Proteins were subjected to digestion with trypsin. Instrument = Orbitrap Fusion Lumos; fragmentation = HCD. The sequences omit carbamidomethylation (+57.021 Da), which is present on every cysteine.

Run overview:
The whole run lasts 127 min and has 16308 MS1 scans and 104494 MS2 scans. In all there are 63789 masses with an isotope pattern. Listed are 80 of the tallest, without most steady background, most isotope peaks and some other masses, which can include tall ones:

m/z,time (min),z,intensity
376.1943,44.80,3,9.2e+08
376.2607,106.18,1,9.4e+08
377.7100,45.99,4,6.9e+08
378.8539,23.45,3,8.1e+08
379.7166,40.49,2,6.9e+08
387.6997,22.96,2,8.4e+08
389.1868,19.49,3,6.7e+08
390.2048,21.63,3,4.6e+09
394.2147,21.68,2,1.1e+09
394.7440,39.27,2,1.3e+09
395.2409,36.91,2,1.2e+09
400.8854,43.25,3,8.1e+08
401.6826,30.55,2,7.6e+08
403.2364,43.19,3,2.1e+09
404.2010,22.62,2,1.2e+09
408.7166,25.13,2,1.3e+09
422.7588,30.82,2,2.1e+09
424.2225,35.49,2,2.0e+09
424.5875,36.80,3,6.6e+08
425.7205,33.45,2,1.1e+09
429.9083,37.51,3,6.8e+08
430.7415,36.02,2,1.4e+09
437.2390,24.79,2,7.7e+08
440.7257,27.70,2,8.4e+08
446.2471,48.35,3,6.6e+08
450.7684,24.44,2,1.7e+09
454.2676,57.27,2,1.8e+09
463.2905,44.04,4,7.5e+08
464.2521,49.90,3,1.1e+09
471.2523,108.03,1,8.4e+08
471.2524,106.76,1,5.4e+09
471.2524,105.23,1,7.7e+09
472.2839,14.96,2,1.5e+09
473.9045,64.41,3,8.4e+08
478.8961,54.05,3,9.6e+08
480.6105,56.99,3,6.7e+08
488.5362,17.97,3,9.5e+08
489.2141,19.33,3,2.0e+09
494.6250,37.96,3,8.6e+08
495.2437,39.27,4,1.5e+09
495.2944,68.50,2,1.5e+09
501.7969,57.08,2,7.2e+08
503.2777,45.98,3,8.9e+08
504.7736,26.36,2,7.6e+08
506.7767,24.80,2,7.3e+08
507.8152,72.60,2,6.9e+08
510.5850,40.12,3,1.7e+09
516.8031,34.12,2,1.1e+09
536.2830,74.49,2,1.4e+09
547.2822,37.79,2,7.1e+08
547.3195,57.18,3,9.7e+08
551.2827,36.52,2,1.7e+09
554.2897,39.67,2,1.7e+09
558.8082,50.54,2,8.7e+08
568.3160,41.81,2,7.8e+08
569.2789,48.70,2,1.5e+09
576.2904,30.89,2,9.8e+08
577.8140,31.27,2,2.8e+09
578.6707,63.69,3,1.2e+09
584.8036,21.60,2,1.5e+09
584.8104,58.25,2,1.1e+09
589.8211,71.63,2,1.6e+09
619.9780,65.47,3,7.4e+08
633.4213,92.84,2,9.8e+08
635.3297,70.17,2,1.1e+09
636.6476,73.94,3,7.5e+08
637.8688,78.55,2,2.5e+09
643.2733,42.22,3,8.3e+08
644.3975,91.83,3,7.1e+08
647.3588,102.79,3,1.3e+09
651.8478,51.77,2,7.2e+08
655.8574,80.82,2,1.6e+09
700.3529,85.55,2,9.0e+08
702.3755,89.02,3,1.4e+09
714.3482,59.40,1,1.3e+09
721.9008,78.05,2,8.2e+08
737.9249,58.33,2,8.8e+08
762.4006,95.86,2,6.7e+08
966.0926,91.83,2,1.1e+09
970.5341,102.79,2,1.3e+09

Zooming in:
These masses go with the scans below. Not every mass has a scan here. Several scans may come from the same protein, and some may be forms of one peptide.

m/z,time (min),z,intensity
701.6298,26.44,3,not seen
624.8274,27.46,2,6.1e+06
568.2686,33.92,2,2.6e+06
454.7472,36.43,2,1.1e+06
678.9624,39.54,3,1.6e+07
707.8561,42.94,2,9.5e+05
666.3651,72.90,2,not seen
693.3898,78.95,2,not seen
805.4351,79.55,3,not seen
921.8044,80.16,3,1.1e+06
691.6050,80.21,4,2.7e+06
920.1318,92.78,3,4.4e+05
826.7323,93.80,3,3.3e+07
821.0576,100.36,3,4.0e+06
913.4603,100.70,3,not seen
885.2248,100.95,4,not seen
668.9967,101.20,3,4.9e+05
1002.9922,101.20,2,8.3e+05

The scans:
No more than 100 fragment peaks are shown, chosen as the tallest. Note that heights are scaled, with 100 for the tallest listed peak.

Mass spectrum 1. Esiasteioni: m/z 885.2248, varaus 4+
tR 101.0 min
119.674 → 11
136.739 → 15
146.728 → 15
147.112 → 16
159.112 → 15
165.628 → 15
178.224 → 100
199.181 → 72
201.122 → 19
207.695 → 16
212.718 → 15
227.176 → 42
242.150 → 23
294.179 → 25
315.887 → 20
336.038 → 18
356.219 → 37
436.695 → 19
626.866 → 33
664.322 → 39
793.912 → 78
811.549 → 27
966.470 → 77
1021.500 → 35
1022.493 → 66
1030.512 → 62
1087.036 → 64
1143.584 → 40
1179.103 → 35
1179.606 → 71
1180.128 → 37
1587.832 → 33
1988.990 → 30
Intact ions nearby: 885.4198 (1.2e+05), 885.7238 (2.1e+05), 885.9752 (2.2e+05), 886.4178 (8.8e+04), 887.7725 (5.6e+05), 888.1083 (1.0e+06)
Labelled peaks: 793.912 (y12++) | 966.470 (y15++) | 199.181 (a2) | 1179.606 (y19++ isotope) | 1087.036 (y17++) | 227.176 (b2) | 1143.584 (y18++) | 356.219 (b3) | 1179.103 (y19++) | 1021.500 (y16-H2O++) | 242.150 (internal LQ) | 147.112 (y1)
Call: LIEVSSPITLQALIQCGQPQCYTHILQWLK (90%)

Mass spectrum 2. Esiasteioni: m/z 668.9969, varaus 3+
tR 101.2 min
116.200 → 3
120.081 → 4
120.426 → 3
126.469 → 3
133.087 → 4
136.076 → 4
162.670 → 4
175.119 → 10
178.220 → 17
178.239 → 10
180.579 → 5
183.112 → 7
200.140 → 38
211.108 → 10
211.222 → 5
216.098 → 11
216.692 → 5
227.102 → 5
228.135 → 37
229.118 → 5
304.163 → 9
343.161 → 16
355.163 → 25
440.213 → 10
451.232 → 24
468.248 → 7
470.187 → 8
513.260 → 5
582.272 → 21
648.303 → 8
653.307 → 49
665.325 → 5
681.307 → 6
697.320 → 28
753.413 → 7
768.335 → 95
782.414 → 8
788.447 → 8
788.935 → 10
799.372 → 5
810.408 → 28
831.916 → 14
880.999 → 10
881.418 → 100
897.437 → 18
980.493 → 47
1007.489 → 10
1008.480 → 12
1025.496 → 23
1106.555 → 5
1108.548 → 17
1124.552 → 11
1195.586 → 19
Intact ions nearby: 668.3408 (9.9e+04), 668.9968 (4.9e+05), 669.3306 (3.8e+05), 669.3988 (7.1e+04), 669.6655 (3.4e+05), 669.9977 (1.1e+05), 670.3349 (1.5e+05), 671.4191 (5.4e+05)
Labelled peaks: 881.418 (y7) | 768.335 (y6) | 653.307 (y5) | 980.493 (y8) | 200.140 (a2) | 228.135 (b2) | 697.320 (b6) | 810.408 (b7) | 355.163 (internal PEQ) | 451.232 (y3) | 1025.496 (b9) | 582.272 (y4) | 1195.586 (y10) | 897.437 (b8) | 1108.548 (y9) | 343.161 (b3) | 831.916 (y14++) | 1008.480 (b9-NH3) | 216.098 (internal SQ) | 1124.552 (b10) | 175.119 (y1) | 1007.489 (b9-H2O) | 211.108 (b2-NH3) | 440.213 (b4) | 304.163 (y2) | 470.187 (internal DPEQ) | 468.248 (internal PEQL) | 229.118 (internal LD) | 227.102 (internal PE) | 1106.555 (b10-H2O) | 120.081 (imm. F)
Call: NLDPEQLSQVLDAMFER (99%)

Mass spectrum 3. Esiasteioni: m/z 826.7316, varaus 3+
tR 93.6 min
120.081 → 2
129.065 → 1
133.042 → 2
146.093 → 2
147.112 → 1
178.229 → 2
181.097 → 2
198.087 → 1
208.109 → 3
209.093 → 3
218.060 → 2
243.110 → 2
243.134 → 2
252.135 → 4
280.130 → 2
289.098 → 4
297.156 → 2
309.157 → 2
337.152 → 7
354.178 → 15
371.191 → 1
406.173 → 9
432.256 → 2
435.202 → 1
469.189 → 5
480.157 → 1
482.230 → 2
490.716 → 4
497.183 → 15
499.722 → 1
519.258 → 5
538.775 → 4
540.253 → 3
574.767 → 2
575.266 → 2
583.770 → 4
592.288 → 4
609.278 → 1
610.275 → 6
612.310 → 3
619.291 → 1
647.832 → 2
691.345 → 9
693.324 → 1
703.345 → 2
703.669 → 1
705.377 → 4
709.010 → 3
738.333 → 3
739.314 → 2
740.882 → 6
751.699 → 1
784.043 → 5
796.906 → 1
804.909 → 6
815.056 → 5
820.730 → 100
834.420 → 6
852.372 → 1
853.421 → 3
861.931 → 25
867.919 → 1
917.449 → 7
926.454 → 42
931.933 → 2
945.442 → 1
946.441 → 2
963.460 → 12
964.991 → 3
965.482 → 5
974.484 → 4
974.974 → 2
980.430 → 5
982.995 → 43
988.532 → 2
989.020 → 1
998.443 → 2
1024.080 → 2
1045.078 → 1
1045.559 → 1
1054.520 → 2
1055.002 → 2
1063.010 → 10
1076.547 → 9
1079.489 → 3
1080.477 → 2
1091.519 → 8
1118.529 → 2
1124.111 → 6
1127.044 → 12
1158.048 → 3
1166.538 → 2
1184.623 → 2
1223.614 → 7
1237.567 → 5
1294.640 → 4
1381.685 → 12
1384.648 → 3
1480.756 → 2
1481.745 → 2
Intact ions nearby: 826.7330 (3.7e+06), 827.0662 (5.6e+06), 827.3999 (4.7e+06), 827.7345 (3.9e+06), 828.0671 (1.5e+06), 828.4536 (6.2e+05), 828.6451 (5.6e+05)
Labelled peaks: 820.730 (prec-H2O+++) | 982.995 (y16++) | 926.454 (y15++) | 861.931 (y14++) | 354.178 (b4) | 497.183 (b5-NH3) | 1381.685 (y11) | 963.460 (y7) | 1127.044 (y19++) | 1063.010 (y17++) | 1076.547 (y8) | 691.345 (y11++) | 1091.519 (y18++) | 1223.614 (y9) | 917.449 (y15-H2O++) | 337.152 (b4-NH3) | 740.882 (y12++) | 610.275 (b6-NH3) | 804.909 (y13++) | 834.420 (y6) | 980.430 (b9-H2O) | 784.043 (y20+++) | 1237.567 (b12-H2O) | 974.484 (y16-NH3++) | 1294.640 (y10) | 289.098 (internal AGC) | 592.288 (y4) | 705.377 (y5) | 538.775 (y8++) | 612.310 (y9++) | 853.421 (y14-NH3++) | 208.109 (b2-H2O) | 209.093 (b2-NH3) | 1079.489 (b10-H2O) | 738.333 (b7-H2O) | 1384.648 (b13-H2O) | 575.266 (y4-NH3) | 1118.529 (y19-NH3++) | 1080.477 (b10-NH3) | 243.110 (internal NQ) | 120.081 (imm. F) | 739.314 (b7-NH3) | 1480.756 (y12) | 647.832 (y10++) | 218.060 (internal GC) | 280.130 (b3-NH3) | 243.134 (internal LE) | 133.042 (imm. C(cam)) | 1166.538 (b20++) | 297.156 (b3) | 482.230 (y7++) | 432.256 (y3) | 998.443 (b9) | 946.441 (y7-NH3) | 129.065 (internal AG) | 147.112 (y1) | 609.278 (b6-H2O) | 852.372 (b8-H2O) | 945.442 (y7-H2O) | 751.699 (y19+++)
Call: QPAGCLENQVSAFLEEICREK (99%)

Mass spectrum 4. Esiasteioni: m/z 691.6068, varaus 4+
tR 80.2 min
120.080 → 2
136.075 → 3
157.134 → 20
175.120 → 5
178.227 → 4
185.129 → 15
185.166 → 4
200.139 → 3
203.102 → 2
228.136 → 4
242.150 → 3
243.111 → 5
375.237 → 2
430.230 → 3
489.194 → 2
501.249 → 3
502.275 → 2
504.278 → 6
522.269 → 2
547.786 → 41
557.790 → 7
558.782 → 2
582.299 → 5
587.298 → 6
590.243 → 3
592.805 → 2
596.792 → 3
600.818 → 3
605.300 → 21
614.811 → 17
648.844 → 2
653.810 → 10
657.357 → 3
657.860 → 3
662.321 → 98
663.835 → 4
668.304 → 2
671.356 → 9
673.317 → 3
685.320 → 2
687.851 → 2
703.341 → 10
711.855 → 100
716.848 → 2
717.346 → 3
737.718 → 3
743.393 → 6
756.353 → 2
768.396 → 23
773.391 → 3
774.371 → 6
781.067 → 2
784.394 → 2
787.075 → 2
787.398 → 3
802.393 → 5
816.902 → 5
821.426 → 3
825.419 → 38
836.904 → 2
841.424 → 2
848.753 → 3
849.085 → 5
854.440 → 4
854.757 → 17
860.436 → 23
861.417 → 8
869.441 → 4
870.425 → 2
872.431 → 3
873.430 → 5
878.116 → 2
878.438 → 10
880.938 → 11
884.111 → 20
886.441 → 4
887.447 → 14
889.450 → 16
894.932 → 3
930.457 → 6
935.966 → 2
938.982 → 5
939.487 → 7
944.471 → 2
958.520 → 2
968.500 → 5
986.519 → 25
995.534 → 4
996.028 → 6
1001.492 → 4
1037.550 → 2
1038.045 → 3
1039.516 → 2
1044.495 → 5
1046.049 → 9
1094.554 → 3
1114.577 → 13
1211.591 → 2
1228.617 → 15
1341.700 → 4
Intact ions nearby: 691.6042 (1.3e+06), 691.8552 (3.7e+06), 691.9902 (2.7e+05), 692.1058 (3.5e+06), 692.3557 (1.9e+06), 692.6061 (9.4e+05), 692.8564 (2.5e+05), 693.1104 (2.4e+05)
Labelled peaks: 711.855 (y12++) | 662.321 (y11++) | 547.786 (y9++) | 825.419 (y14++) | 986.519 (b9) | 860.436 (y22+++) | 768.396 (y13++) | 605.300 (y10++) | 157.134 (a2) | 884.111 (y23+++) | 614.811 (b11++) | 889.450 (y15++) | 1228.617 (b11) | 185.129 (b2) | 887.447 (b8) | 1114.577 (b10) | 880.938 (y15-NH3++) | 653.810 (y11-NH3++) | 703.341 (y12-NH3++) | 1046.049 (y18++) | 671.356 (b12++) | 939.487 (y16++ isotope) | 557.790 (b10++) | 774.371 (b7) | 996.028 (y17++ isotope) | 504.278 (y4) | 743.393 (y19+++) | 938.982 (y16++) | 243.111 (internal QN) | 816.902 (y14-NH3++) | 175.120 (y1) | 968.500 (b9-H2O) | 995.534 (y17++) | 869.441 (b8-H2O) | 1341.700 (b12) | 228.136 (internal VQ) | 200.139 (internal VQ-CO) | 596.792 (y10-NH3++) | 242.150 (b3) | 673.317 (b6) | 1094.554 (y9) | 136.075 (imm. Y) | 1211.591 (b11-NH3) | 756.353 (b7-H2O) | 375.237 (y3) | 787.075 (y20+++) | 1037.550 (y8) | 958.520 (a9) | 841.424 (y21+++) | 489.194 (internal GYMH)
Call: LAGYMHTLVQNLVNN(deam)GYVRDETVR (99%)

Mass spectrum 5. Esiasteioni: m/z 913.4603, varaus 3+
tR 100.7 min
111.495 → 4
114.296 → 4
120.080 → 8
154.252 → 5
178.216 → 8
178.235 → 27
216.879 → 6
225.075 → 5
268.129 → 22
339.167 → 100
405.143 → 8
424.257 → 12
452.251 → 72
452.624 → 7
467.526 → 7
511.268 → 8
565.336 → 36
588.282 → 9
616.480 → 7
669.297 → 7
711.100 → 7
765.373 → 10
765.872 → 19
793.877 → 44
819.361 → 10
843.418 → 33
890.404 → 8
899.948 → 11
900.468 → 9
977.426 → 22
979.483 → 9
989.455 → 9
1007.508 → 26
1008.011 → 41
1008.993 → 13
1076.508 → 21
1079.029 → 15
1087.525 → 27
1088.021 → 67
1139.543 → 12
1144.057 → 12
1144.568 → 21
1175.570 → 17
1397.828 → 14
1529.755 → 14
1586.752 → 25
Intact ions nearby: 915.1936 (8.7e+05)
Labelled peaks: 339.167 (b4) | 452.251 (b5) | 1088.021 (y20++ isotope) | 793.877 (y14++) | 1008.011 (y19++ isotope) | 565.336 (b6) | 843.418 (y15++) | 1087.525 (y20++) | 1007.508 (y19++) | 1586.752 (y14) | 977.426 (y8) | 268.129 (b3) | 1076.508 (y9) | 1144.568 (b23++) | 765.872 (y13++ isotope) | 1175.570 (y10) | 1529.755 (y13) | 1144.057 (y21++) | 424.257 (a5) | 899.948 (y16++) | 765.373 (y13++) | 819.361 (y6) | 588.282 (y10++) | 120.080 (imm. F) | 890.404 (y7)
Call: LN(-nh3)GALLCGGTLVGPAWVVSAAHCFER (70%)

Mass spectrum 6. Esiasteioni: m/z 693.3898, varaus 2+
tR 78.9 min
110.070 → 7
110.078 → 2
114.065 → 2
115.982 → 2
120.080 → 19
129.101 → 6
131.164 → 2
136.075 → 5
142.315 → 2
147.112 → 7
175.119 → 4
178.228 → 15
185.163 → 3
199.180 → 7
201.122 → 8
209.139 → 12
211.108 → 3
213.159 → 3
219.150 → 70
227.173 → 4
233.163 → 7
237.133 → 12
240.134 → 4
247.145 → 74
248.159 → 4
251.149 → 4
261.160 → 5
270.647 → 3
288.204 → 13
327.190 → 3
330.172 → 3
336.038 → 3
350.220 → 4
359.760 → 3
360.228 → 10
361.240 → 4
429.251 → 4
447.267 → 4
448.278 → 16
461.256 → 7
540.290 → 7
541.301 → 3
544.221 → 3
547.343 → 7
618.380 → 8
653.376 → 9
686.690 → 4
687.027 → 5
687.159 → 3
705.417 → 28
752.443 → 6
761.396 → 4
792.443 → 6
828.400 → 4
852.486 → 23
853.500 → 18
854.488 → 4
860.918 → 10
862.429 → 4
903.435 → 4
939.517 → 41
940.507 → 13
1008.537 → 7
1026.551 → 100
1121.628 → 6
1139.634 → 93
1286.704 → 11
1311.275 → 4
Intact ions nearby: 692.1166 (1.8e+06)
Labelled peaks: 1026.551 (y10) | 1139.634 (y11) | 247.145 (b2) | 219.150 (a2) | 939.517 (y9) | 705.417 (y7) | 852.486 (y8) | 120.080 (imm. F) | 448.278 (y4) | 1286.704 (y12) | 360.228 (b3) | 618.380 (y6) | 201.122 (internal LS) | 461.256 (y9-H2O++) | 233.163 (internal FL-CO) | 547.343 (y5) | 1008.537 (y10-H2O) | 147.112 (y1) | 129.101 (y1-H2O) | 1121.628 (y11-H2O) | 261.160 (internal FL) | 248.159 (y2) | 429.251 (b4-H2O)
Call: VFLSSFSAVSITK (99%)

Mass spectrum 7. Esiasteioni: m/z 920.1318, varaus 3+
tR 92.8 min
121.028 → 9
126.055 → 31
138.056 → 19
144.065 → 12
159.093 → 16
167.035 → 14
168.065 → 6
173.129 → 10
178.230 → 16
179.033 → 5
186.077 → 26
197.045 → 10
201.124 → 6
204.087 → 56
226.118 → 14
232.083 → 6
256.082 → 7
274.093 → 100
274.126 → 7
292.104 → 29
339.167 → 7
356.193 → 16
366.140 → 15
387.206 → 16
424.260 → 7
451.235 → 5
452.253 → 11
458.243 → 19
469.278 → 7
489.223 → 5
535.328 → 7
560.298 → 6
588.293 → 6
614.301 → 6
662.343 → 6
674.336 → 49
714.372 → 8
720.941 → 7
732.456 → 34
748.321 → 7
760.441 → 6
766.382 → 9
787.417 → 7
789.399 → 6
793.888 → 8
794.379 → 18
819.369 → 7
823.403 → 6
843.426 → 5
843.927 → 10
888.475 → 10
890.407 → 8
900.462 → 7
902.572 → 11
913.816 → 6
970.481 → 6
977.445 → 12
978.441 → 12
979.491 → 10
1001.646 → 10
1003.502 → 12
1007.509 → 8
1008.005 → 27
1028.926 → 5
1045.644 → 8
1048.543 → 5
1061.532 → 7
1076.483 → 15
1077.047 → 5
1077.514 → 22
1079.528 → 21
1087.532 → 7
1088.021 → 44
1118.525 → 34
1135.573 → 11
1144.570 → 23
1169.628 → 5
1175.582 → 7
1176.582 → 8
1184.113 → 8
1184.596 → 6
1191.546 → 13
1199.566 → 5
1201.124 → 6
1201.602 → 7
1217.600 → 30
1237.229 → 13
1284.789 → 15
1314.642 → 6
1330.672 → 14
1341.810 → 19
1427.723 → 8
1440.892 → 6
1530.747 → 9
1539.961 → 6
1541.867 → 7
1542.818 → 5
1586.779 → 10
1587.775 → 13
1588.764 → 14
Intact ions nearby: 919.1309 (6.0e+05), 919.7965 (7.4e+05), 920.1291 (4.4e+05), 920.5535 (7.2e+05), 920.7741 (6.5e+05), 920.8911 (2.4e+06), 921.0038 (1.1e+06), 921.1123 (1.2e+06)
Labelled peaks: 1008.005 (y19++ isotope) | 1144.570 (b23-H2O++) | 159.093 (imm. W) | 226.118 (y3++) | 1587.775 (y14 isotope) | 978.441 (y8 isotope) | 977.445 (y8) | 452.253 (b5-H2O) | 1135.573 (y21-NH3++) | 843.927 (y15++ isotope) | 1586.779 (y14) | 1007.509 (y19++) | 793.888 (y14++) | 1176.582 (y10 isotope) | 890.407 (y7) | 339.167 (b4-H2O) | 1087.532 (y20++) | 1175.582 (y10) | 819.369 (y6) | 748.321 (y5) | 970.481 (y18-NH3++) | 201.124 (a2) | 588.293 (y10++) | 451.235 (y3) | 489.223 (y8++) | 843.426 (y15++)
Call: LN(deam)GALLCGGTLVGPAWVVSAAHCFER at M+2 (60%); else LNGALLCGGTLVGPAWVVSAAHCFER at M+3 (25%)
Deamidation and a 13C precursor both add about 1 Da.
Likely interfering peptide: SIWAFGPDATGPNILVDDTLPSEVDK (3+), giving 387.206 (b3) | 458.243 (b4) | 662.343 (b6) | 888.475 (y8) | 1003.502 (y9) | 1217.600 (y11) | 1427.723 (b14)

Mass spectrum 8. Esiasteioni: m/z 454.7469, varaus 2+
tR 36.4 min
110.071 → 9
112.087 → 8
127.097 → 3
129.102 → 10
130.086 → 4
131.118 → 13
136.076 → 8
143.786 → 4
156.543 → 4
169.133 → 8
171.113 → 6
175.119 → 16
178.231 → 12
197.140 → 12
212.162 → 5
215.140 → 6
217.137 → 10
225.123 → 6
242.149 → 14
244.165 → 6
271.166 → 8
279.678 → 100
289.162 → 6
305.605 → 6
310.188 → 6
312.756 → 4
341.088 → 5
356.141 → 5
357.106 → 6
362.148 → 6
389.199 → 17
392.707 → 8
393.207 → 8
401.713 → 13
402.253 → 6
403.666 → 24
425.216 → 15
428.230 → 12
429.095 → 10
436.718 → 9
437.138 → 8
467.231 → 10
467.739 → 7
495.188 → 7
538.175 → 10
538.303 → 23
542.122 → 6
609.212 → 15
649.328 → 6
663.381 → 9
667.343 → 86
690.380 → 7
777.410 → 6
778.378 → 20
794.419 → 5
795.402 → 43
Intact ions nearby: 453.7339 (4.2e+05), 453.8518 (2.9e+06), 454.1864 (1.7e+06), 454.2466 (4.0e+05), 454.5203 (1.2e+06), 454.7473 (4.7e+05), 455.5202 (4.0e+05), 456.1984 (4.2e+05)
Labelled peaks: 667.343 (y5) | 795.402 (y6) | 538.303 (y4) | 778.378 (y6-NH3) | 389.199 (y6-H2O++) | 175.119 (y1) | 425.216 (y3) | 242.149 (b2) | 136.076 (imm. Y) | 112.087 (imm. R-NH3) | 225.123 (b2-NH3) | 649.328 (y5-H2O)
Call: IQEISYR (95%)

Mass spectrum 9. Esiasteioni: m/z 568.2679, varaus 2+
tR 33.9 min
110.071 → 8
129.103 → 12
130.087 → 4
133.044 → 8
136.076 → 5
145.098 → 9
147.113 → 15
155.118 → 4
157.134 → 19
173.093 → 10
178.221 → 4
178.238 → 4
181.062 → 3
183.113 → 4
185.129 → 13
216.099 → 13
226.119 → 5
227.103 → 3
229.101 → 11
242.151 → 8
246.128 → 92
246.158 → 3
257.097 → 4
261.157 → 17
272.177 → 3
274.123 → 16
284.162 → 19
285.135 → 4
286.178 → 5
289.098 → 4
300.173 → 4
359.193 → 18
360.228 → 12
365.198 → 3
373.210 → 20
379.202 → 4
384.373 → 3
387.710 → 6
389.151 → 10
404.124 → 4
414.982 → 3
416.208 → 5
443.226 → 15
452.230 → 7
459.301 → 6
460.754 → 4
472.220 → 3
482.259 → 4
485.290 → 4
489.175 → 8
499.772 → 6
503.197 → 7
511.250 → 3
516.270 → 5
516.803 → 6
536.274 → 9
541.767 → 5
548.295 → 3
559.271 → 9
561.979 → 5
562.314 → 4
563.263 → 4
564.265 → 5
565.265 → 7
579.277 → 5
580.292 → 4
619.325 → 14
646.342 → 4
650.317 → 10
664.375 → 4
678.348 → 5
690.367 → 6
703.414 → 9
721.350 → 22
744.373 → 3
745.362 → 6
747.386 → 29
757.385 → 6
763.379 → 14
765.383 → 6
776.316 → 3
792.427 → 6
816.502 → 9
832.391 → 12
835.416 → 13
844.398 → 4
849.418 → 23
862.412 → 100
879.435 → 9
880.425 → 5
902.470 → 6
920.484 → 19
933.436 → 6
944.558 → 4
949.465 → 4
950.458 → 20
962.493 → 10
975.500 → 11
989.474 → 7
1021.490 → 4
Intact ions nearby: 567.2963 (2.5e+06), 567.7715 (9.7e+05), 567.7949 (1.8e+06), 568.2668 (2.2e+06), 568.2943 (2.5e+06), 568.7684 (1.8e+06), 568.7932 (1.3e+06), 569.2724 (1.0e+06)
Labelled peaks: 862.412 (y8) | 246.128 (a2) | 747.386 (y7) | 261.157 (y2) | 274.123 (b2) | 147.113 (y1) | 619.325 (y5) | 360.228 (y3) | 129.103 (y1-H2O) | 975.500 (y9) | 389.151 (b3) | 559.271 (prec-H2O++) | 133.044 (a1) | 459.301 (y4) | 690.367 (y6) | 844.398 (y8-H2O) | 289.098 (internal GAC) | 404.124 (internal DGAC) | 130.087 (y1-NH3) | 776.316 (b7)
Call: CLDGACVVNK (99%)

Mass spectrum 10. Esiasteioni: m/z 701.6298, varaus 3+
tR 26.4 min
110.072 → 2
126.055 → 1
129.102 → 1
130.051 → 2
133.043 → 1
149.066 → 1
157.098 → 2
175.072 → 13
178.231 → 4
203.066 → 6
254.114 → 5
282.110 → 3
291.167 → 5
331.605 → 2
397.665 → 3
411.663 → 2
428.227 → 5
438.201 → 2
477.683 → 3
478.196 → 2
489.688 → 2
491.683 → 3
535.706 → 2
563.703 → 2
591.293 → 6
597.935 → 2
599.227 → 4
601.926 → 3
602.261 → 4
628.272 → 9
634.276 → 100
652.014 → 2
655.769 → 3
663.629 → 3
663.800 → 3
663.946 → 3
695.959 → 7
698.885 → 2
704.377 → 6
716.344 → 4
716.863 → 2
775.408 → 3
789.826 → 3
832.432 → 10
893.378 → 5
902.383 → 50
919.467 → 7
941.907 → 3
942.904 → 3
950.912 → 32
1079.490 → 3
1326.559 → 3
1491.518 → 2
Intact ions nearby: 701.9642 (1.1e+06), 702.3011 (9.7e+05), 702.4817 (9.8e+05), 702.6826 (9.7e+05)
Labelled peaks: 634.276 (y17+++) | 902.383 (y16++) | 950.912 (y17++) | 175.072 (a2) | 832.432 (y8) | 695.959 (prec-NH3+++) | 919.467 (y9) | 203.066 (b2) | 704.377 (y6) | 591.293 (y5) | 291.167 (y3) | 893.378 (y16-H2O++) | 428.227 (y4) | 602.261 (y16+++ isotope) | 775.408 (y7) | 1079.490 (y10) | 282.110 (b3-H2O) | 941.907 (y17-H2O++) | 789.826 (y14++) | 601.926 (y16+++) | 1326.559 (y12) | 438.201 (internal PPQD) | 110.072 (imm. H) | 133.043 (imm. C(cam)) | 129.102 (y1-H2O)
Call: DSPPQDHSCCSGALYHGSK (99%)

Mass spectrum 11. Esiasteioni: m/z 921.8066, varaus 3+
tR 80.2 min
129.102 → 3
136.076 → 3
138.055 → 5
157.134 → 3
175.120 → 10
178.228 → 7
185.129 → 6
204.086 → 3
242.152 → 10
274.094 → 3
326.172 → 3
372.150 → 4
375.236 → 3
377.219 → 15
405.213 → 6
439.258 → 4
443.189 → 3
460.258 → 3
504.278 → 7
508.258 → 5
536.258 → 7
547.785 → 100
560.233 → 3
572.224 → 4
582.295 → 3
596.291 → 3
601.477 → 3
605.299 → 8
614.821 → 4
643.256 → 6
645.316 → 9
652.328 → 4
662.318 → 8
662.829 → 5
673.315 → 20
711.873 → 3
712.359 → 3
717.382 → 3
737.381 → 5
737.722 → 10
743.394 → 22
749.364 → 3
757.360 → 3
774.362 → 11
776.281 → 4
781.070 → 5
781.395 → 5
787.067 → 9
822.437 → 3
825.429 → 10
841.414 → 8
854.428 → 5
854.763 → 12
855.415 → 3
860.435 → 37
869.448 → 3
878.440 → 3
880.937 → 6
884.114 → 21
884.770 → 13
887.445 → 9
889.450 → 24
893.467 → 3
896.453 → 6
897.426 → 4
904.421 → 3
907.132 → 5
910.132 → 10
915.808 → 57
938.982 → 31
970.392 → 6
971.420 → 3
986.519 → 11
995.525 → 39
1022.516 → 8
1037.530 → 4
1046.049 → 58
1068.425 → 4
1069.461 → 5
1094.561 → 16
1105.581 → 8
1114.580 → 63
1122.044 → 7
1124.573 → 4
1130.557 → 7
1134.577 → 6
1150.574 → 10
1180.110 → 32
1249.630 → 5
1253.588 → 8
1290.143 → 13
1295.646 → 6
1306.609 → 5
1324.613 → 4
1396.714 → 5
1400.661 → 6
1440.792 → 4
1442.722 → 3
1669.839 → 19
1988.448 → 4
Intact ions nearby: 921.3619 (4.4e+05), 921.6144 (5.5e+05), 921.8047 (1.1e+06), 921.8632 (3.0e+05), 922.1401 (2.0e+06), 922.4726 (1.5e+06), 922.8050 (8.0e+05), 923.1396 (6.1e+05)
The same neutral mass as scan 4, at another charge and at about the same time. Shared peaks include scan 4's y11++, y14++, y15++, y16++, y17++, y18++, y22+++ and y23+++.
Labelled peaks: 547.785 (y9++) | 1114.580 (b10) | 1046.049 (y18++) | 915.808 (prec-H2O+++) | 995.525 (y17++) | 860.435 (y22+++) | 1180.110 (y20++) | 938.982 (y16++) | 889.450 (y15++) | 884.114 (y23+++) | 673.315 (b6) | 1669.839 (b15) | 1094.561 (y9) | 377.219 (a4) | 1290.143 (y22++) | 774.362 (b7) | 986.519 (b9) | 825.429 (y14++) | 175.120 (y1) | 242.152 (b3) | 645.316 (a6) | 887.445 (b8) | 605.299 (y10++) | 1105.581 (y19-H2O++) | 662.318 (y11++) | 1130.557 (b20++) | 504.278 (y4) | 1122.044 (b20-NH3++) | 536.258 (b5) | 880.937 (y15-NH3++) | 405.213 (b4) | 185.129 (b2) | 1306.609 (y11-NH3) | 662.829 (b12-NH3++) | 508.258 (a5) | 1440.792 (b13) | 614.821 (b11++) | 1037.530 (y8) | 136.076 (imm. Y) | 596.291 (y10-H2O++) | 869.448 (b8-H2O) | 157.134 (a2) | 855.415 (b16-NH3++) | 375.236 (y3) | 711.873 (b13-H2O++)
Call: LAGYMHTLVQNLVNN(deam)GYVRDETVR (99%)

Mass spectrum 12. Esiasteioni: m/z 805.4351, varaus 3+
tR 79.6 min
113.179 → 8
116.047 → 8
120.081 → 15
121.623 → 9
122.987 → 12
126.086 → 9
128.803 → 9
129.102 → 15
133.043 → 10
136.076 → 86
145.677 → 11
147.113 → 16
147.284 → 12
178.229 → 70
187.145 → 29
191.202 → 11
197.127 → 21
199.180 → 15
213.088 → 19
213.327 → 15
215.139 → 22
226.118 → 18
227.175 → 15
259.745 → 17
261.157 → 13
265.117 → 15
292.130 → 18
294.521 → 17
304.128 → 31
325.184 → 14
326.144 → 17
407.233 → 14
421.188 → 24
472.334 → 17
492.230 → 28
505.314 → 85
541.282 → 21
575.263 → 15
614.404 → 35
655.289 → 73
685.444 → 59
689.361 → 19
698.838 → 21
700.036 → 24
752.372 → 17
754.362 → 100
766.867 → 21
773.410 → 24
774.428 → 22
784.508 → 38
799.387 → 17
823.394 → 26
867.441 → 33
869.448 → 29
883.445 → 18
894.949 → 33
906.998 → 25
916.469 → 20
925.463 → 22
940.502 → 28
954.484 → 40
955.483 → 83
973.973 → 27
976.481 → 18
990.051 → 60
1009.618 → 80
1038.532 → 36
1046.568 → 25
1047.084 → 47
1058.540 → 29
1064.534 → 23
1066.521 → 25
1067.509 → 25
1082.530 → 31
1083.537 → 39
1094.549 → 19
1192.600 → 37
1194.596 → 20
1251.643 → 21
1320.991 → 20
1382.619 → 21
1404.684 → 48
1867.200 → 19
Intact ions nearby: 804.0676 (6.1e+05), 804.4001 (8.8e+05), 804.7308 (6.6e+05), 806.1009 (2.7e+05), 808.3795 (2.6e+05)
Labelled peaks: 136.076 (imm. Y) | 505.314 (y11++) | 1009.618 (y11) | 990.051 (y20++) | 685.444 (y7) | 1404.684 (b13) | 784.508 (y8) | 1192.600 (b11) | 614.404 (y6) | 304.128 (b3-H2O) | 1046.568 (y21++) | 1064.534 (b10) | 226.118 (internal PGA)
Call: ASYISSARLDQPDPGAVAAAAILR at M+1 (90%)

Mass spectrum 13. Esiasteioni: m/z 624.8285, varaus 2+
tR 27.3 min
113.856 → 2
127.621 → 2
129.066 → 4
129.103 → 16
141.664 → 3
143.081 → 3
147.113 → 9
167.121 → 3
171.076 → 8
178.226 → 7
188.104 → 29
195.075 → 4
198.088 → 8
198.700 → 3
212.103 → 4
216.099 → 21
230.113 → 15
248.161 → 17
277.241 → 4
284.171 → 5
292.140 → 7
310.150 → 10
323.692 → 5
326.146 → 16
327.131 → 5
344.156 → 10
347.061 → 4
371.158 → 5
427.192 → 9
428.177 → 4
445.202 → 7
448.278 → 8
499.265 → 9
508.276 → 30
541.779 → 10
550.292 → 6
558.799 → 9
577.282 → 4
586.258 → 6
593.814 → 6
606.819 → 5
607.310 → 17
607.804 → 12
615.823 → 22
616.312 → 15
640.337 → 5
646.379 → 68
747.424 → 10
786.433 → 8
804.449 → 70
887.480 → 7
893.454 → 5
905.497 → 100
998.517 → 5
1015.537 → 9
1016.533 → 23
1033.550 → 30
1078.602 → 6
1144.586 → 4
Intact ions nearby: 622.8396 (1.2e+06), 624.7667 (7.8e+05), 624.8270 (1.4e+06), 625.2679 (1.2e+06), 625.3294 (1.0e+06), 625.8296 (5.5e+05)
Labelled peaks: 905.497 (y9) | 804.449 (y8) | 646.379 (y6) | 508.276 (y10-H2O++) | 1033.550 (y10) | 188.104 (a2) | 1016.533 (y10-NH3) | 615.823 (prec-H2O++) | 216.099 (b2) | 248.161 (y2) | 129.103 (y1-H2O) | 326.146 (b3-H2O) | 616.312 (prec-NH3++) | 230.113 (internal TQ) | 344.156 (b3) | 747.424 (y7) | 558.799 (y11-H2O++) | 427.192 (b4-H2O) | 1015.537 (y10-H2O) | 147.113 (y1) | 448.278 (y4) | 786.433 (y8-H2O) | 198.088 (b2-H2O) | 445.202 (b4) | 887.480 (y9-H2O) | 323.692 (y6++) | 327.131 (b3-NH3) | 212.103 (internal TQ-H2O) | 428.177 (b4-NH3)
Call: NTQTGTPTSITK (99%)

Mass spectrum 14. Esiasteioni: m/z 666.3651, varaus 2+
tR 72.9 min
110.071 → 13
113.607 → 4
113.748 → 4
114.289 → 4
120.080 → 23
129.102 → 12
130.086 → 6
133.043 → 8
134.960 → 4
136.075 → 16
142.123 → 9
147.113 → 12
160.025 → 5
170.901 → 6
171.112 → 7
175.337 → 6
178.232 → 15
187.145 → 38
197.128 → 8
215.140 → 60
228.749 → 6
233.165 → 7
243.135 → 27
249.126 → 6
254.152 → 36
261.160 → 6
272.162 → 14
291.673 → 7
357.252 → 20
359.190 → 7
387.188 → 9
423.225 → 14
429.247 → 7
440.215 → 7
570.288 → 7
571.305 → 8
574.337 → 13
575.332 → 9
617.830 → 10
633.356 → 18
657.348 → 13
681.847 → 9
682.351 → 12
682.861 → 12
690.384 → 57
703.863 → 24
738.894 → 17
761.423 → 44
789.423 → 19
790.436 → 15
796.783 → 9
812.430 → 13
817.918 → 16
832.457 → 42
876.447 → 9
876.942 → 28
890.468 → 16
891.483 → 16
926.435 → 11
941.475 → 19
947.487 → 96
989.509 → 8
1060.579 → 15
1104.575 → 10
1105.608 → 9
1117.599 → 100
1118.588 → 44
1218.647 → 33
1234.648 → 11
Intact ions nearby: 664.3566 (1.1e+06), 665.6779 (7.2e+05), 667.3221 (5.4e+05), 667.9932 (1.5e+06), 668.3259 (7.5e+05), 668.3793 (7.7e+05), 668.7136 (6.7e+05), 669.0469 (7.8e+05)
Labelled peaks: 1117.599 (y11) | 947.487 (y9) | 215.140 (b2) | 690.384 (y6) | 761.423 (y7) | 832.457 (y8) | 187.145 (a2) | 254.152 (b3-H2O) | 1218.647 (y12) | 120.080 (imm. F) | 633.356 (y5) | 891.483 (b10-H2O) | 1060.579 (y10) | 423.225 (y3) | 272.162 (b3) | 657.348 (prec-H2O++) | 129.102 (y1-H2O) | 147.113 (y1) | 387.188 (internal TGLD) | 571.305 (b6) | 197.128 (b2-H2O) | 171.112 (internal GL) | 233.165 (internal LF-CO) | 261.160 (internal LF) | 130.086 (y1-NH3)
Call: ITGLDAAGPLFEK (99%)

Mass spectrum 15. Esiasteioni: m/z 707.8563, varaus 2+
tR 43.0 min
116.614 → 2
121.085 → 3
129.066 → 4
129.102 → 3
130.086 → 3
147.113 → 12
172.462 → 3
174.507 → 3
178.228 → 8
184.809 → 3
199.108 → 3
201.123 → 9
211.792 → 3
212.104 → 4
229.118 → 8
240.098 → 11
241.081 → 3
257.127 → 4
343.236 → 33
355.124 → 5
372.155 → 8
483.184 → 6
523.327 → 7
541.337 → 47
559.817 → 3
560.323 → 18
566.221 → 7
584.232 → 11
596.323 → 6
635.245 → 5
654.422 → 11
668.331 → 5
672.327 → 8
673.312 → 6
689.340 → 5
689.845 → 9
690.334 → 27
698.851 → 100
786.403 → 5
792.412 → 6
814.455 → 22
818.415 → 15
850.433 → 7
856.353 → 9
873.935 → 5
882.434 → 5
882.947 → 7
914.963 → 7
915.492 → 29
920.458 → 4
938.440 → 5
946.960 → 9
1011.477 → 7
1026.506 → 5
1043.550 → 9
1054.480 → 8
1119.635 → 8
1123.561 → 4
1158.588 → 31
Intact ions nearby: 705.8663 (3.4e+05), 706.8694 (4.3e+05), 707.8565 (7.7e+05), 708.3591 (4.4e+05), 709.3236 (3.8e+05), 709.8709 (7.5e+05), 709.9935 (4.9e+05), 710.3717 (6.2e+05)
Labelled peaks: 698.851 (prec-H2O++) | 541.337 (y5) | 343.236 (y3) | 1158.588 (y10) | 915.492 (y8) | 814.455 (y7) | 147.113 (y1) | 654.422 (y6) | 240.098 (b2-NH3) | 584.232 (b5-NH3) | 1043.550 (y9) | 856.353 (b7-H2O) | 372.155 (b3) | 1054.480 (b9-H2O) | 523.327 (y5-H2O) | 483.184 (b4-NH3) | 355.124 (b3-NH3) | 257.127 (b2) | 199.108 (internal PT) | 130.086 (y1-NH3) | 129.102 (y1-H2O)
Call: QQDQTCIPTPVK (99%)

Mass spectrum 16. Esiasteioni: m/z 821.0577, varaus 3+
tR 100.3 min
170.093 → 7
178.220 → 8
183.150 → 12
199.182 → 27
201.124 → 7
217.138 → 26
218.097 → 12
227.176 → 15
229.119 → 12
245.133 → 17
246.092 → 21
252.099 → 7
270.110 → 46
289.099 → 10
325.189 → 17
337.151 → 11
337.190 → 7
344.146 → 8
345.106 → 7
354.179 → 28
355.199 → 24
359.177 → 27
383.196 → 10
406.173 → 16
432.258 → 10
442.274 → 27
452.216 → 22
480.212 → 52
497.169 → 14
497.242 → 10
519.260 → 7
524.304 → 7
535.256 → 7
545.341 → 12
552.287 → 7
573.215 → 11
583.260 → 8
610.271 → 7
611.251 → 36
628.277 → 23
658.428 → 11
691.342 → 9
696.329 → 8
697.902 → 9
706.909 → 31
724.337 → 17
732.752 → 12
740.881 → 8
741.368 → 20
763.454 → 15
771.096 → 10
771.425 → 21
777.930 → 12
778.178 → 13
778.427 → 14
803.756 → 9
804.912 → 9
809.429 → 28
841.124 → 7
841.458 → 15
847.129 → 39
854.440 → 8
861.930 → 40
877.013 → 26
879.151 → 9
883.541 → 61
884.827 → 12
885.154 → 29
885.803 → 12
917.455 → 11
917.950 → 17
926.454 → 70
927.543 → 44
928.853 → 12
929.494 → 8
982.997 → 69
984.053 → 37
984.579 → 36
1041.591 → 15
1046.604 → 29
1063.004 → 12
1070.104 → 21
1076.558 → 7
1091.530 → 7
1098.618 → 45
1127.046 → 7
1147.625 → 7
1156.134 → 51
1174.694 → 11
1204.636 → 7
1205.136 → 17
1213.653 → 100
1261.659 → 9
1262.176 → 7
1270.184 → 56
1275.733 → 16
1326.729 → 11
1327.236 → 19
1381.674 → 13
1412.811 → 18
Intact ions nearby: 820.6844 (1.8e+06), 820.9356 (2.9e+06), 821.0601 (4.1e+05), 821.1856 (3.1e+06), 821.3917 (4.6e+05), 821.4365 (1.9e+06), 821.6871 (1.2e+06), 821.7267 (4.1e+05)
Compared with scan 3, this peptide measures about 17.02 Da lighter. Recurring here: that scan's y12++, y13++, y14++, y15++, y16++, y17++, y18++ and y19++. Shifted by that mass: that scan's b4 to 337.151.
Labelled peaks: 926.454 (y15++) | 982.997 (y16++) | 861.930 (y14++) | 917.950 (y15-NH3++) | 1381.674 (y11) | 1063.004 (y17++) | 337.151 (b4) | 917.455 (y15-H2O++) | 432.258 (y3) | 691.342 (y11++) | 804.912 (y13++) | 740.881 (y12++) | 610.271 (b6) | 1127.046 (y19++) | 1091.530 (y18++) | 1076.558 (y8)
Call: (pyro)-QPAGCLENQVSAFLEEICREK (99%)

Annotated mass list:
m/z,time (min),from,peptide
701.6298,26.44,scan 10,DSPPQDHSCCSGALYHGSK
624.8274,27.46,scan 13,NTQTGTPTSITK
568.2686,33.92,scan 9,CLDGACVVNK
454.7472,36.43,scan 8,IQEISYR
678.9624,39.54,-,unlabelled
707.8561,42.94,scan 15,QQDQTCIPTPVK
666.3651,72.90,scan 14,ITGLDAAGPLFEK
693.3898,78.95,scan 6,VFLSSFSAVSITK
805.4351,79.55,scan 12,ASYISSARLDQPDPGAVAAAAILR at M+1
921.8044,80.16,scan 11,LAGYMHTLVQNLVNN(deam)GYVRDETVR
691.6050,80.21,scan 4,LAGYMHTLVQNLVNN(deam)GYVRDETVR
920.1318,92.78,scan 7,LN(deam)GALLCGGTLVGPAWVVSAAHCFER at M+2 (uncertain)
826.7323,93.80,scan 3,QPAGCLENQVSAFLEEICREK
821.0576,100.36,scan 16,(pyro)-QPAGCLENQVSAFLEEICREK
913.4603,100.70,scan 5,LN(-nh3)GALLCGGTLVGPAWVVSAAHCFER (uncertain)
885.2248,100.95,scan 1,LIEVSSPITLQALIQCGQPQCYTHILQWLK
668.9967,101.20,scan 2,NLDPEQLSQVLDAMFER
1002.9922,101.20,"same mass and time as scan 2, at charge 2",NLDPEQLSQVLDAMFER